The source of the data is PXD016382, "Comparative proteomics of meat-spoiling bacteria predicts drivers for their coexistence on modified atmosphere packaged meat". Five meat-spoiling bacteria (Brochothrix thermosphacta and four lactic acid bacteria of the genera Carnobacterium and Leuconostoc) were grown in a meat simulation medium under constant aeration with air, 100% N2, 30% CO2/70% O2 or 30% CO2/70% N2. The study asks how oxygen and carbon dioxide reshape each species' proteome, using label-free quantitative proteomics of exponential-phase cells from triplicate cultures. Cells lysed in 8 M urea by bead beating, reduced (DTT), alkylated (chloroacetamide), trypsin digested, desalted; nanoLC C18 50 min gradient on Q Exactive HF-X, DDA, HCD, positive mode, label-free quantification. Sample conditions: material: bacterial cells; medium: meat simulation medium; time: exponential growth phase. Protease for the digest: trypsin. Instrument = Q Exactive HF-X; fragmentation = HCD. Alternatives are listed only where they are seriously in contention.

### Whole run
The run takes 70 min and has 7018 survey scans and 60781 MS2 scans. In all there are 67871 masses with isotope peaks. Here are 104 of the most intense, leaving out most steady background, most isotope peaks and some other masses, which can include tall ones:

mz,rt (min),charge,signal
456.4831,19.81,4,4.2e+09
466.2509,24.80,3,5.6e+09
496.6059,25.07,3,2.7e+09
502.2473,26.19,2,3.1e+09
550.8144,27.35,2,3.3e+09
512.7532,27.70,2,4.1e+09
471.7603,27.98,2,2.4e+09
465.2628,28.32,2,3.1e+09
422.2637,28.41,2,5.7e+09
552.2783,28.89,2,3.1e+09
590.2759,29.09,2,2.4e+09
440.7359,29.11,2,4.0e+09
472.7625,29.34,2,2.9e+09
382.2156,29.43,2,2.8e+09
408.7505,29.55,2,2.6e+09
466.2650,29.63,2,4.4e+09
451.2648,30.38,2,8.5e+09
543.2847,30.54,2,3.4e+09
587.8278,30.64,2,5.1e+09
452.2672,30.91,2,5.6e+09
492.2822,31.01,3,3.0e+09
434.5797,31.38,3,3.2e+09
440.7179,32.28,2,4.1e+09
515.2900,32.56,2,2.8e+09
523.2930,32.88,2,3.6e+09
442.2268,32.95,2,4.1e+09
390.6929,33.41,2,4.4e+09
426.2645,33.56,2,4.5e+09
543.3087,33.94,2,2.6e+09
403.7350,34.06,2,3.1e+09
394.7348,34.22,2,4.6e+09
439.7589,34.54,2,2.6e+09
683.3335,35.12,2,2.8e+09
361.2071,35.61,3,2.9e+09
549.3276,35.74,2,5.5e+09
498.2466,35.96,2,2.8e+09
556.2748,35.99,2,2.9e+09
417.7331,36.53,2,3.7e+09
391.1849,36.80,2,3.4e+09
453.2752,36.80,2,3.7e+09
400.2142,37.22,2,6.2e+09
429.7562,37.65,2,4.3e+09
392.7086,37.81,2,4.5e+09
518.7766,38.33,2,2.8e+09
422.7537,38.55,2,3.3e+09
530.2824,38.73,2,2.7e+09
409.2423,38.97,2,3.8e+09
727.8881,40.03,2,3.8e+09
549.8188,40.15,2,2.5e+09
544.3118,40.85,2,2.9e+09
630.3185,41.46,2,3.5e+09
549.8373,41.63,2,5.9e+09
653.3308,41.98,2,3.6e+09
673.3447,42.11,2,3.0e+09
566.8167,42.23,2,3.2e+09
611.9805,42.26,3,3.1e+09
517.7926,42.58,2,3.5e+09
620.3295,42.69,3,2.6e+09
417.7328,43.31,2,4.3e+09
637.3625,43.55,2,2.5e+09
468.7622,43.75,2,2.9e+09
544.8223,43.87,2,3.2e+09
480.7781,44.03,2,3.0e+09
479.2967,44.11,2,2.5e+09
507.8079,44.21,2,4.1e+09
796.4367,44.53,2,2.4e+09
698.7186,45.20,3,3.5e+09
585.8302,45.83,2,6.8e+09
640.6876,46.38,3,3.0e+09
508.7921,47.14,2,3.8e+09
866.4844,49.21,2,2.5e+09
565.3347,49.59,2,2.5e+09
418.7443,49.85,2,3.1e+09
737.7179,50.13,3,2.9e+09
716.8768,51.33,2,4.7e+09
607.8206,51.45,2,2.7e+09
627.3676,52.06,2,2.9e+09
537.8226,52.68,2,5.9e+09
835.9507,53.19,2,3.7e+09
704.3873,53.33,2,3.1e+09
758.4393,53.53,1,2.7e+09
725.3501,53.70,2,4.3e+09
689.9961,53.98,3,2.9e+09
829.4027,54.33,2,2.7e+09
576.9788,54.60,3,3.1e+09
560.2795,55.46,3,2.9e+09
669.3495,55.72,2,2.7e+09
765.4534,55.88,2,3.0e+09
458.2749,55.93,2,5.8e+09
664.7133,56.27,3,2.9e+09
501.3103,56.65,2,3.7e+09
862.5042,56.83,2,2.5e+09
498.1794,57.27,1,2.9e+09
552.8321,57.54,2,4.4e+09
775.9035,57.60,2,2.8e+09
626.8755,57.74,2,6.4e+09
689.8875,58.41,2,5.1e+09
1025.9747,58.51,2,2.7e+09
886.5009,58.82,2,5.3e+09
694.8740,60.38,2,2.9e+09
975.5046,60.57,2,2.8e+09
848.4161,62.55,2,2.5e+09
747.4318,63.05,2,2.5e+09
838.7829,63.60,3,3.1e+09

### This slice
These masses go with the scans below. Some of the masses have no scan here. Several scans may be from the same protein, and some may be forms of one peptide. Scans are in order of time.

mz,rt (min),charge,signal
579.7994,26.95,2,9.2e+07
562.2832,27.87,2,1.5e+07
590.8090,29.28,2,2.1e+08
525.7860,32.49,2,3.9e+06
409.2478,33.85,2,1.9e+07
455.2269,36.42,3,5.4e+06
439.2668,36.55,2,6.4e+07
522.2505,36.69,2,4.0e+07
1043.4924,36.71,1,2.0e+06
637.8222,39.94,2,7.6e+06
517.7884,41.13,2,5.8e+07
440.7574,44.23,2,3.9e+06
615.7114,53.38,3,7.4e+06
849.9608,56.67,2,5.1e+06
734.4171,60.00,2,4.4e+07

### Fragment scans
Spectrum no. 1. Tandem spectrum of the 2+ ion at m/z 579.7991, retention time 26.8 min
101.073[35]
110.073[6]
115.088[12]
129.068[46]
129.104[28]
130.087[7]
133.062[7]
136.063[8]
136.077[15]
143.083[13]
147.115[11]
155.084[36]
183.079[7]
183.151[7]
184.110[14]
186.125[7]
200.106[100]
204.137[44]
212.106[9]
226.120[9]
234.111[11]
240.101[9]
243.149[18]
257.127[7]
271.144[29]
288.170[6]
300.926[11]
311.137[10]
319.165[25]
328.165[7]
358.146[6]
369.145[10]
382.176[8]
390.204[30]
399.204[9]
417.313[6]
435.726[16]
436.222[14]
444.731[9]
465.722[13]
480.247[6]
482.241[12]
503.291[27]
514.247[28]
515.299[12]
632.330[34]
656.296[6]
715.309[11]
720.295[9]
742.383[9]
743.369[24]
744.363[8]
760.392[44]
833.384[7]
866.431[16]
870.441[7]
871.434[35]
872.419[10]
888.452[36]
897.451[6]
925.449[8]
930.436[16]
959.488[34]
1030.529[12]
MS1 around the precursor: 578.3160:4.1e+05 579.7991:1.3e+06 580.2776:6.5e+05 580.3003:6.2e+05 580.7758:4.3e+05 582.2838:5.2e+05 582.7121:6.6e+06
Proposed sequence: GAAAQQELADGK
Posterior probability: 0.99
Source protein: Ribosomal RNA small subunit methyltransferase G (rsmG, A0AB35FXS2)
Marked peaks:
m/z 200.106: b3
m/z 129.068: b2
m/z 760.392: y7
m/z 204.137: y2
m/z 888.452: y8
m/z 101.073: a2
m/z 871.434: y8-NH3
m/z 959.488: y9
m/z 632.330: y6
m/z 390.204: y4
m/z 271.144: b4
m/z 129.104: y1-H2O
m/z 503.291: y5
m/z 319.165: y3
m/z 743.369: y7-NH3
m/z 243.149: a4
m/z 435.726: y8-H2O++
m/z 436.222: y8-NH3++
m/z 143.083: internal AA
m/z 115.088: internal AA-CO
m/z 1030.529: y10
m/z 147.115: y1
m/z 742.383: y7-H2O
m/z 444.731: y8++
m/z 399.204: b5
m/z 382.176: b5-NH3
m/z 257.127: internal QQ
m/z 870.441: y8-H2O
m/z 130.087: y1-NH3
m/z 328.165: internal AQQ
m/z 186.125: y2-H2O
m/z 480.247: y9++

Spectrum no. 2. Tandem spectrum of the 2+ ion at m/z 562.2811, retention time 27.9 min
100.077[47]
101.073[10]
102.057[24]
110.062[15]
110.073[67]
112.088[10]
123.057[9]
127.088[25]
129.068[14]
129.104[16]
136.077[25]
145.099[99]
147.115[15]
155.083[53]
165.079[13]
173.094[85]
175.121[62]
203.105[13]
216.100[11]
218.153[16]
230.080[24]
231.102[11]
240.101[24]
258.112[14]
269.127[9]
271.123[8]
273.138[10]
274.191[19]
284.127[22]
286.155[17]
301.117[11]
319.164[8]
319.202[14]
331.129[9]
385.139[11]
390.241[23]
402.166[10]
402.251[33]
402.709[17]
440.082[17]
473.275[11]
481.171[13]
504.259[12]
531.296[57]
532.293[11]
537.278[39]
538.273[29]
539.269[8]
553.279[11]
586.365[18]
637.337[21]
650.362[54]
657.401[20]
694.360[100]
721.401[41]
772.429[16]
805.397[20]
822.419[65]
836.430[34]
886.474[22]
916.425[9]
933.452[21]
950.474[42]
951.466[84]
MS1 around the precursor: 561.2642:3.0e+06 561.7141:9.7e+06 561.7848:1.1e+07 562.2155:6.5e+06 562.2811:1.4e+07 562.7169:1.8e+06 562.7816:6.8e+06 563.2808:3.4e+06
Proposed sequence: ATEQYEQVR
Posterior probability: 0.99
Source protein: Cysteine desulfurase (KII88_08160, A0AB35G0Z5)
Marked peaks:
m/z 694.360: y5
m/z 145.099: a2
m/z 173.094: b2
m/z 951.466: y7
m/z 822.419: y6
m/z 175.121: y1
m/z 531.296: y4
m/z 155.083: b2-H2O
m/z 402.251: y3
m/z 136.077: Y immonium
m/z 240.101: internal EQ-H2O
m/z 102.057: E immonium
m/z 284.127: b3-H2O
m/z 933.452: y7-H2O
m/z 805.397: y6-NH3
m/z 274.191: y2
m/z 402.709: y6-H2O++
m/z 258.112: internal EQ
m/z 203.105: internal TE-CO
m/z 553.279: parent-H2O++
m/z 231.102: internal TE
m/z 101.073: Q immonium
m/z 112.088: R-NH3 immonium
Probable co-eluting peptide: ATNDALM(+15.99)ATAK, charge 2, m/z 561.79; its peaks: y1 147.115, y2 218.153, y3 319.202, y4 390.241, b4 402.166, y5 537.278, y6 650.362, y7 721.401, y8 836.430, y9 950.474

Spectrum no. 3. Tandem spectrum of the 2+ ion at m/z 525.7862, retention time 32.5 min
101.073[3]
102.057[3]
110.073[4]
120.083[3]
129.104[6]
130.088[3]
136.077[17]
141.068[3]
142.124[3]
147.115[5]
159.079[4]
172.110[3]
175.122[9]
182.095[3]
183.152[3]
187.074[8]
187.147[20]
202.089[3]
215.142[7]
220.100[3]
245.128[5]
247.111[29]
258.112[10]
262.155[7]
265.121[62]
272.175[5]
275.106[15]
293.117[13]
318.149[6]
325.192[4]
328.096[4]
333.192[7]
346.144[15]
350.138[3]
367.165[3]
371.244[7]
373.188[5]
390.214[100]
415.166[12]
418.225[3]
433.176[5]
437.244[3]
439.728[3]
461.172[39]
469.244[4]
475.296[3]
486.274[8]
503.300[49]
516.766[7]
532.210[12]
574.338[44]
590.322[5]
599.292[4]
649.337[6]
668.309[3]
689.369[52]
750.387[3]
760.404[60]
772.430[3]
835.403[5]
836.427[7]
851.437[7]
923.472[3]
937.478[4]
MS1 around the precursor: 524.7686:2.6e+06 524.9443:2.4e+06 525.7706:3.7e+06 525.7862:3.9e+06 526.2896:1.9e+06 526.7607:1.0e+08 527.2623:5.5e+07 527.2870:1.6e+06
Proposed sequence: ITM(+15.99)VDSLQK
Posterior probability: 0.90
Source protein: Ribosomal RNA small subunit methyltransferase G (rsmG, A0AB35FXS2)
Marked peaks:
m/z 187.147: a2
m/z 215.142: b2
m/z 836.427: y7
m/z 129.104: y1-H2O
m/z 147.115: y1
m/z 590.322: y5
m/z 469.244: y8++
m/z 937.478: y8
m/z 772.430: y7-CH4SO
m/z 437.244: y8-CH4SO++
m/z 130.088: y1-NH3
m/z 475.296: y4
m/z 101.073: Q immonium
Probable co-eluting peptide: EYADAIGASR, charge 2, m/z 526.76; its peaks: y1 175.122, y2 262.155, b2 293.117, y3 333.192, y4 390.214, y5 503.300, y6 574.338, y7 689.369, y8 760.404, y9 923.472

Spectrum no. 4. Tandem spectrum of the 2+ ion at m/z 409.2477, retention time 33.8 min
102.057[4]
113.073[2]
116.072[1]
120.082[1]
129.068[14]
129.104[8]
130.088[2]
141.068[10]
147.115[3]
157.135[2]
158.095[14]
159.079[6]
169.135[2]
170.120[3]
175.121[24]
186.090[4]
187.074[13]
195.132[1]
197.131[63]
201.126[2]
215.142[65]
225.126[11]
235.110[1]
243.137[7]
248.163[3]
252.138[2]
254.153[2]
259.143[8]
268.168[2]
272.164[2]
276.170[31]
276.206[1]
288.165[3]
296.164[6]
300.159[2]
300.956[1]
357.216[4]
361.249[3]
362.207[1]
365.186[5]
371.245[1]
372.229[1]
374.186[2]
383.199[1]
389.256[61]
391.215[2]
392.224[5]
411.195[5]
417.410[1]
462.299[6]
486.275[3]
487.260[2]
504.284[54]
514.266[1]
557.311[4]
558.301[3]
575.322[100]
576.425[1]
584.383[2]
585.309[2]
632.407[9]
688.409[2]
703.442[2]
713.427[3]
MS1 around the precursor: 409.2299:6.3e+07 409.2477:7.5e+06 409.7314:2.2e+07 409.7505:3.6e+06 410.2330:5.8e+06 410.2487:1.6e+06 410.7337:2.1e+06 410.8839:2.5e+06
Proposed sequence: NAGITLTK
Posterior probability: 0.90
Source protein: Ribosomal RNA small subunit methyltransferase G (rsmG, A0AB35FXS2)
Marked peaks:
m/z 158.095: a2
m/z 632.407: y6
m/z 129.104: y1-H2O
m/z 462.299: y4
m/z 186.090: b2
m/z 147.115: y1
m/z 248.163: y2
m/z 361.249: y3
m/z 130.088: y1-NH3
m/z 703.442: y7

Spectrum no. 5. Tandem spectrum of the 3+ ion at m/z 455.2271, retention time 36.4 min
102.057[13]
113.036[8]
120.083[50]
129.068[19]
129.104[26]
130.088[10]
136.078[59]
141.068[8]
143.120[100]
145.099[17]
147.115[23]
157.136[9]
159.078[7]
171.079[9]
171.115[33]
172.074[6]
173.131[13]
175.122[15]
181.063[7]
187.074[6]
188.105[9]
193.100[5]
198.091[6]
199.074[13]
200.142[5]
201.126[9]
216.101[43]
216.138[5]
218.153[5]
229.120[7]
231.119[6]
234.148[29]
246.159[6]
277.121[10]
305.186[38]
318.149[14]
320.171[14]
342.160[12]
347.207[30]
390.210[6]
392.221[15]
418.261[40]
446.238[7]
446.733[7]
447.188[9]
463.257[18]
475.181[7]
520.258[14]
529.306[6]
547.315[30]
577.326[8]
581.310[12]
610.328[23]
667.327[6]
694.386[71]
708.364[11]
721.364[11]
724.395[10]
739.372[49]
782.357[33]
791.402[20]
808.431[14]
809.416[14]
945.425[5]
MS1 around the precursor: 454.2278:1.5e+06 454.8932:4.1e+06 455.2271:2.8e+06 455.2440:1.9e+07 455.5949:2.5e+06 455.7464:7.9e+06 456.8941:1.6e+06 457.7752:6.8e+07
Proposed sequence: YREAFDYATAR as its M+1 isotope
Posterior probability: 0.98
Source protein: Ribosomal RNA small subunit methyltransferase G (rsmG, A0AB35FXS2)
Marked peaks:
m/z 136.078: Y immonium
m/z 120.083: F immonium
m/z 782.357: b6
m/z 347.207: y3
m/z 175.122: y1
m/z 520.258: b4
m/z 102.057: E immonium
m/z 581.310: y5
m/z 667.327: b5
m/z 246.159: y2
m/z 945.425: b7

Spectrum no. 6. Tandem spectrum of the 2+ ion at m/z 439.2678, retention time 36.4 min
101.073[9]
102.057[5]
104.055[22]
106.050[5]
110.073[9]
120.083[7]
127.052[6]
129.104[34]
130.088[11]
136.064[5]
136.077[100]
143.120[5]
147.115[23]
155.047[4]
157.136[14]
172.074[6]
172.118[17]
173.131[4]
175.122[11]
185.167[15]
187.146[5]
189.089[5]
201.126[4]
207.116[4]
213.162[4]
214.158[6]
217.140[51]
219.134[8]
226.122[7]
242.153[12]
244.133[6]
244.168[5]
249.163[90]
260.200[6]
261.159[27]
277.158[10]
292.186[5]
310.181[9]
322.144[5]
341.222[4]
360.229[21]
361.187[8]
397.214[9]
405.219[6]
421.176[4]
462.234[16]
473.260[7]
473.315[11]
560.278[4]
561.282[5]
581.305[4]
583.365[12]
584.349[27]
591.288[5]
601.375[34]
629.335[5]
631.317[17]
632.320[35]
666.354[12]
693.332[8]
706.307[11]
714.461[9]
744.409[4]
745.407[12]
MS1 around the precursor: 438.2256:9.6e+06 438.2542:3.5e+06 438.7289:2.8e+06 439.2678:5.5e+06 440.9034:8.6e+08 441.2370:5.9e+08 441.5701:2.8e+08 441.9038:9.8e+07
Proposed sequence: YIQIVNK
Posterior probability: 0.99
Source protein: Ribosomal RNA small subunit methyltransferase G (rsmG, A0AB35FXS2)
Marked peaks:
m/z 136.077: Y immonium
m/z 249.163: a2
m/z 129.104: y1-H2O
m/z 601.375: y5
m/z 261.159: y2
m/z 584.349: y5-NH3
m/z 147.115: y1
m/z 360.229: y3
m/z 185.167: internal IV-CO
m/z 242.153: internal IQ
m/z 473.315: y4
m/z 130.088: y1-NH3
m/z 277.158: b2
m/z 714.461: y6
m/z 101.073: Q immonium
m/z 405.219: b3
m/z 214.158: internal IQ-CO
m/z 244.133: y2-NH3
m/z 341.222: internal QIV
m/z 213.162: internal IV

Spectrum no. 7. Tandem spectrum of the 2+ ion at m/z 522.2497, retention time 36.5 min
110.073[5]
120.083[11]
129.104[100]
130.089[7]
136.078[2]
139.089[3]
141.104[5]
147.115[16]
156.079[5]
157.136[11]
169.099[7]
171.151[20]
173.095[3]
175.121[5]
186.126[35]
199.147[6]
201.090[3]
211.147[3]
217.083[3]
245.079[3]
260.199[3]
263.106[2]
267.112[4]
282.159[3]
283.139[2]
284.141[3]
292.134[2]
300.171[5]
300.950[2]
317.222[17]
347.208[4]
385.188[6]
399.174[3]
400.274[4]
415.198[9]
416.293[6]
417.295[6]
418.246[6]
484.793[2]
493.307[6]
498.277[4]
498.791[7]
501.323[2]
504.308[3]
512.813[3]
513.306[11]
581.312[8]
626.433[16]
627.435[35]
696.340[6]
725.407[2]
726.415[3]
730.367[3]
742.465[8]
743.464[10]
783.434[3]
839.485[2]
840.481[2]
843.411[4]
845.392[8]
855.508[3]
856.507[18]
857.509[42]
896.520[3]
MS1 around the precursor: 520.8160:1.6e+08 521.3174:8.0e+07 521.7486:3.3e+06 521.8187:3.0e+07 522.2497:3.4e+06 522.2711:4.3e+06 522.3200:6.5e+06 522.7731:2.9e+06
Proposed sequence: EAFDYATAR
Posterior probability: 0.90
Source protein: Ribosomal RNA small subunit methyltransferase G (rsmG, A0AB35FXS2)
Marked peaks:
m/z 120.083: F immonium
m/z 581.312: y5
m/z 696.340: y6
m/z 418.246: y4
m/z 175.121: y1
m/z 347.208: y3
m/z 843.411: y7
m/z 173.095: a2
m/z 201.090: b2
m/z 136.078: Y immonium
Probable co-eluting peptide: GKNDPLVGLK, charge 2, m/z 520.82; its peaks: y1 147.115, b2 186.126, y2 260.199, b3 300.171, y3 317.222, b4 415.198, y4 416.293, y6 626.433, y8 855.508

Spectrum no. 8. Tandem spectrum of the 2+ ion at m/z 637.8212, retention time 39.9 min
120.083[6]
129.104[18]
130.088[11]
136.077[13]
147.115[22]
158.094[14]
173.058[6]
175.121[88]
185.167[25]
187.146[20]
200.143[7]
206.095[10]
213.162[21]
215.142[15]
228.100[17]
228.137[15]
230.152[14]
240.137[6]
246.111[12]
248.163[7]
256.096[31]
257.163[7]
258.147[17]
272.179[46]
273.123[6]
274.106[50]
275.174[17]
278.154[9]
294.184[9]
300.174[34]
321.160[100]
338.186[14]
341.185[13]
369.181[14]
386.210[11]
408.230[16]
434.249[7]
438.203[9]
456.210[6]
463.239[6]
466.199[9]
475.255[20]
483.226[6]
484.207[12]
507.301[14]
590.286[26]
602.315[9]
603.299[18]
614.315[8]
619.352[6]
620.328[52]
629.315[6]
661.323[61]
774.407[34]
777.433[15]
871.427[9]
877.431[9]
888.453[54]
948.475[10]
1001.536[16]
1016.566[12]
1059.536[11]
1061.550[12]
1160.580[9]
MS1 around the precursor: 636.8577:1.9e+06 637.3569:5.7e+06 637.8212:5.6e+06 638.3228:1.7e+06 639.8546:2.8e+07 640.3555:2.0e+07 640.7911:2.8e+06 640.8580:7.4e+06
Proposed sequence: DGTLNLADAEQK
Posterior probability: 0.99
Source protein: Cysteine desulfurase (KII88_08160, A0AB35G0Z5)
Marked peaks:
m/z 661.323: y6
m/z 888.453: y8
m/z 274.106: b3
m/z 774.407: y7
m/z 256.096: b3-H2O
m/z 590.286: y5
m/z 147.115: y1
m/z 475.255: y4
m/z 129.104: y1-H2O
m/z 258.147: y2-NH3
m/z 275.174: y2
m/z 1001.536: y9
m/z 369.181: b4-H2O
m/z 484.207: b5-NH3
m/z 246.111: a3
m/z 130.088: y1-NH3
m/z 386.210: y3-H2O
m/z 871.427: b9
m/z 614.315: b6
m/z 257.163: y2-H2O
m/z 173.058: b2
m/z 483.226: b5-H2O
m/z 629.315: parent-NH3++

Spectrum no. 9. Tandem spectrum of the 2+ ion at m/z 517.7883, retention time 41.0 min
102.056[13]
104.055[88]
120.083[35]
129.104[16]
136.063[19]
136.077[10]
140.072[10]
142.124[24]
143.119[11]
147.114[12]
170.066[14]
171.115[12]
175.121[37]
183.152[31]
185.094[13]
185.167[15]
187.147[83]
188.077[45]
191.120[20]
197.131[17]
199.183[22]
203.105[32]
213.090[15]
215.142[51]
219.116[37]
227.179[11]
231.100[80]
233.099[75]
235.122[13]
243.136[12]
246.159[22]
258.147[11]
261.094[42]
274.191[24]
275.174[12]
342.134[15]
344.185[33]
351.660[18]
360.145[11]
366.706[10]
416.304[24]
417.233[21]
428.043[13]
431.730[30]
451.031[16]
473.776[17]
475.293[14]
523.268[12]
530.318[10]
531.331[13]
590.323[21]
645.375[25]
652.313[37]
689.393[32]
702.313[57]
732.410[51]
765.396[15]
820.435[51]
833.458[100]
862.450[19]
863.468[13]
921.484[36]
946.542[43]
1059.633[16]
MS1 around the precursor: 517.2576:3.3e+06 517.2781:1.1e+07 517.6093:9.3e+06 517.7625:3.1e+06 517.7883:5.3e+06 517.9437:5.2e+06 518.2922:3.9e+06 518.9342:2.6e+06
Relative to scan 3, this peptide measures about 16.00 Da lighter. Shared peaks include that scan's b2, y1, y4 and y5. Moved by the same mass: scan 3's y7 to 820.435, y8 to 921.484.
Proposed sequence: ITMVDSLQK
Posterior probability: 0.99
Source protein: Ribosomal RNA small subunit methyltransferase G (rsmG, A0AB35FXS2)
Marked peaks:
m/z 104.055: M immonium
m/z 187.147: a2
m/z 820.435: y7
m/z 215.142: b2
m/z 921.484: y8
m/z 689.393: y6
m/z 590.323: y5
m/z 197.131: b2-H2O
m/z 129.104: y1-H2O
m/z 475.293: y4
m/z 275.174: y2
m/z 147.114: y1
m/z 258.147: y2-NH3
Probable co-eluting peptide: METELLTSNDIKR, charge 3, m/z 517.28; its peaks: y1 175.121, b2 261.094, y3 416.304, y4 531.331, y5 645.375, y6 732.410, y7 833.458, y8 946.542, y9 1059.633

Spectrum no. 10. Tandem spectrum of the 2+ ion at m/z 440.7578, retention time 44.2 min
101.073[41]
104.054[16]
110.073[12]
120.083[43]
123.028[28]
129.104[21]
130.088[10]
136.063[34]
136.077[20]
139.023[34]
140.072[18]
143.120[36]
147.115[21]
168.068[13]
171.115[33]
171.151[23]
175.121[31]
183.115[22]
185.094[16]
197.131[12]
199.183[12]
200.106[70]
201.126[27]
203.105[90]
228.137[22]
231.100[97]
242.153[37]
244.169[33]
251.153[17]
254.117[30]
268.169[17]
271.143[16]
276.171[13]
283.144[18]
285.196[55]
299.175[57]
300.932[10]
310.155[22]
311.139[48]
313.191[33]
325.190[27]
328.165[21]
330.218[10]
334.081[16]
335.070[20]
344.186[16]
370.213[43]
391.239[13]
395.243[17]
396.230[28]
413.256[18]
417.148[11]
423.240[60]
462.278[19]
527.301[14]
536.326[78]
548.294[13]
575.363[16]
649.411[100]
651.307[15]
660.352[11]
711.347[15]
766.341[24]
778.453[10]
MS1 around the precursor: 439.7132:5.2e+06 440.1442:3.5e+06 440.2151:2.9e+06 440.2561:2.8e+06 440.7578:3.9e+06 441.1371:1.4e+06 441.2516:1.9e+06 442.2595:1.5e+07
Proposed sequence: TEILFTR as its M+1 isotope
Posterior probability: 0.99
Source protein: Cysteine desulfurase (KII88_08160, A0AB35G0Z5)
Marked peaks:
m/z 649.411: y5
m/z 231.100: b2
m/z 203.105: a2
m/z 536.326: y4
m/z 423.240: y3
m/z 120.083: F immonium
m/z 175.121: y1
m/z 344.186: b3
m/z 276.171: y2
m/z 778.453: y6

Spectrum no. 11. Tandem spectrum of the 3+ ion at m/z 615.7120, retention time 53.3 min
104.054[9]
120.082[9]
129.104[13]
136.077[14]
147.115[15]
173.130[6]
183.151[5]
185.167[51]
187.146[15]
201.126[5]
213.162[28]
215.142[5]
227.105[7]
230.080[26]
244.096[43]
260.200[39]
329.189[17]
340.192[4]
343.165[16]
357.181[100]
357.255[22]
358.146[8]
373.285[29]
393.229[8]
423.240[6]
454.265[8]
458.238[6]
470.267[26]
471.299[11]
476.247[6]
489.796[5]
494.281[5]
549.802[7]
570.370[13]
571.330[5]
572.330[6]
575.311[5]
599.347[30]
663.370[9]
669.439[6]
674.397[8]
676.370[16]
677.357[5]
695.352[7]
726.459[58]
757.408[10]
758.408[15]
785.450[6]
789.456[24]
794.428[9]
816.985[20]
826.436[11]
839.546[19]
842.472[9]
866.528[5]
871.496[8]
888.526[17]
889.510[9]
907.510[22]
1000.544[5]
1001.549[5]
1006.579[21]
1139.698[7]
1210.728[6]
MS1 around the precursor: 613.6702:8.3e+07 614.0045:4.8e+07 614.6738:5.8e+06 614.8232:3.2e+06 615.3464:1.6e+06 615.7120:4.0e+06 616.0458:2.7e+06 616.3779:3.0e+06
Proposed sequence: IVALTHASNVLGVVNPIK
Posterior probability: 0.99
Source protein: Cysteine desulfurase (KII88_08160, A0AB35G0Z5)
Marked peaks:
m/z 726.459: y7
m/z 185.167: a2
m/z 260.200: y2
m/z 213.162: b2
m/z 907.510: b9
m/z 357.255: y3
m/z 1006.579: b10
m/z 816.985: y16++
m/z 839.546: y8
m/z 147.115: y1
m/z 129.104: y1-H2O
m/z 570.370: y5
m/z 471.299: y4
m/z 889.510: b9-H2O
m/z 674.397: y13++
m/z 1139.698: y11
m/z 423.240: internal ALTH
m/z 1210.728: y12
m/z 669.439: y6
m/z 866.528: y17++
Probable co-eluting peptide: MPEIWIEPGR, charge 2, m/z 614.32; its peaks: b3 358.146, y4 458.238, y5 571.330, y6 757.408

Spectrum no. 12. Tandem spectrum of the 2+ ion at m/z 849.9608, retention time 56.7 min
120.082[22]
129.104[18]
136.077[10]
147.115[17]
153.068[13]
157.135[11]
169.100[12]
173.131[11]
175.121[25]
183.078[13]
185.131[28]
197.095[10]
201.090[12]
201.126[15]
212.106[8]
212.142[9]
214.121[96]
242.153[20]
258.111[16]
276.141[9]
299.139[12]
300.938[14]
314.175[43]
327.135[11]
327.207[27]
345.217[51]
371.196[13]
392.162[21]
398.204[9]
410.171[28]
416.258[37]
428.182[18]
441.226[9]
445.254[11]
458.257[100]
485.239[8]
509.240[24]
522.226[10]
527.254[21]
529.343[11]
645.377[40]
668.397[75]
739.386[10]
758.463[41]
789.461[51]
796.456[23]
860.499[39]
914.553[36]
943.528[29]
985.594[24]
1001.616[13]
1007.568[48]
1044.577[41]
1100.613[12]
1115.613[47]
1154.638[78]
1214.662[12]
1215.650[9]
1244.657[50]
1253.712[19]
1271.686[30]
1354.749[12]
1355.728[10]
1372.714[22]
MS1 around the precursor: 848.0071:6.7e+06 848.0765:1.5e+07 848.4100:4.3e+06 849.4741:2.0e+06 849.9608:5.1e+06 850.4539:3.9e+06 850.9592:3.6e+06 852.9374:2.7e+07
Proposed sequence: VNLQEATFQPIPWR
Posterior probability: 0.99
Source protein: Cysteine desulfurase (KII88_08160, A0AB35G0Z5)
Marked peaks:
m/z 458.257: y3
m/z 214.121: b2
m/z 668.397: y5
m/z 1244.657: y10
m/z 1115.613: y9
m/z 1044.577: y8
m/z 943.528: y7
m/z 327.207: b3
m/z 175.121: y1
m/z 796.456: y6
m/z 120.082: F immonium
m/z 1372.714: y11
m/z 371.196: internal LQE
m/z 197.095: b2-NH3
m/z 441.226: y3-NH3
m/z 485.239: internal NLQE
Probable co-eluting peptide: EAGSTVFFAPYIAPTK, charge 2, m/z 849.95; its peaks: y1 147.115, b2 201.090, b3 258.111, y3 345.217, y4 416.258, y5 529.343, y7 789.461, y8 860.499, y9 1007.568, y10 1154.638, y11 1253.712

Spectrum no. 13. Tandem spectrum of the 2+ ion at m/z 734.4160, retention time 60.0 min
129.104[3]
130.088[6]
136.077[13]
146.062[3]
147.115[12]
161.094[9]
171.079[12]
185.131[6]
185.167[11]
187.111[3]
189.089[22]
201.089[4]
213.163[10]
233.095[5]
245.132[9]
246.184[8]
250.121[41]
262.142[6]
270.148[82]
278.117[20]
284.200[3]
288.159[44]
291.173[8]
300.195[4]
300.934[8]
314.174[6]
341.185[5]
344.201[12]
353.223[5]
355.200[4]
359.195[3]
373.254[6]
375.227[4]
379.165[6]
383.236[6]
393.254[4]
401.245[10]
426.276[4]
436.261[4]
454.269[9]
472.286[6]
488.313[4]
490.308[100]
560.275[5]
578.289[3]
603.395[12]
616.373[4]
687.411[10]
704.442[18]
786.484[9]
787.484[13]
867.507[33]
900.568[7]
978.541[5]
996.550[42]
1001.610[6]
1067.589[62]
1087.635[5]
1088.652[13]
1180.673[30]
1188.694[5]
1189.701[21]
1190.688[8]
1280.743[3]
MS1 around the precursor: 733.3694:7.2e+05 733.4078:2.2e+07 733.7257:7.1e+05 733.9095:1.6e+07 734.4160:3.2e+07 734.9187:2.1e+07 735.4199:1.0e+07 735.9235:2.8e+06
Proposed sequence: TSVLAEYTLPFVK
Posterior probability: 0.99
Source protein: Ribosomal RNA small subunit methyltransferase G (rsmG, A0AB35FXS2)
Marked peaks:
m/z 490.308: y4
m/z 270.148: b3-H2O
m/z 1067.589: y9
m/z 288.159: b3
m/z 996.550: y8
m/z 867.507: y7
m/z 1180.673: y10
m/z 189.089: b2
m/z 704.442: y6
m/z 136.077: Y immonium
m/z 603.395: y5
m/z 171.079: b2-H2O
m/z 344.201: internal PFV
m/z 147.115: y1
m/z 185.167: internal VL-CO
m/z 401.245: b4
m/z 687.411: y6-NH3
m/z 213.163: internal VL
m/z 454.269: b5-H2O
m/z 245.132: internal PF
m/z 161.094: a2
m/z 246.184: y2
m/z 314.174: internal LAE
m/z 383.236: b4-H2O
m/z 130.088: y1-NH3
m/z 472.286: b5
m/z 185.131: internal LA
m/z 978.541: y8-H2O
m/z 300.195: internal SVL
m/z 393.254: y3
m/z 201.089: internal AE
m/z 284.200: internal VLA
m/z 187.111: internal SV
m/z 129.104: y1-H2O
Probable co-eluting peptide: NYTSTLVAQLLDK, charge 2, m/z 733.41; its peaks: y2 262.142, b2 278.117, y3 375.227, b3 379.165, y4 488.313, y5 616.373, y7 786.484, y11 1188.694

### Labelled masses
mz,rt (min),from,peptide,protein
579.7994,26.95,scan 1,GAAAQQELADGK,rsmG
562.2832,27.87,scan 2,ATEQYEQVR,Cysteine desulfurase (A0AB35G0Z5)
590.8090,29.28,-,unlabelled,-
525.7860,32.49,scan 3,ITM(+15.99)VDSLQK,rsmG
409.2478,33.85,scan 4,NAGITLTK,rsmG
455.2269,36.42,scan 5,YREAFDYATAR as its M+1 isotope,rsmG
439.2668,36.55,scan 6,YIQIVNK,rsmG
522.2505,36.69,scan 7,EAFDYATAR,rsmG
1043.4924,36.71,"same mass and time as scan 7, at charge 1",EAFDYATAR,rsmG
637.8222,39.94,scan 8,DGTLNLADAEQK,Cysteine desulfurase (A0AB35G0Z5)
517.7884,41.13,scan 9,ITMVDSLQK,rsmG
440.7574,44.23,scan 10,TEILFTR as its M+1 isotope,Cysteine desulfurase (A0AB35G0Z5)
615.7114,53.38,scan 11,IVALTHASNVLGVVNPIK,Cysteine desulfurase (A0AB35G0Z5)
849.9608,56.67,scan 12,VNLQEATFQPIPWR,Cysteine desulfurase (A0AB35G0Z5)
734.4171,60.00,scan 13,TSVLAEYTLPFVK,rsmG

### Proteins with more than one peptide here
- Scans 1, 3, 4, 5, 6, 7, 9 and 13: 7 peptides of Ribosomal RNA small subunit methyltransferase G (rsmG, A0AB35FXS2). These scans cover residues 12-19, 98-106, 139-149, 154-166, 176-187 and 212-218 of its 239 residues.
- Scans 2, 8, 10, 11 and 12: 5 peptides of Cysteine desulfurase (KII88_08160, A0AB35G0Z5). These scans cover residues 61-69, 82-88, 145-156, 163-180 and 255-268 of its 411 residues.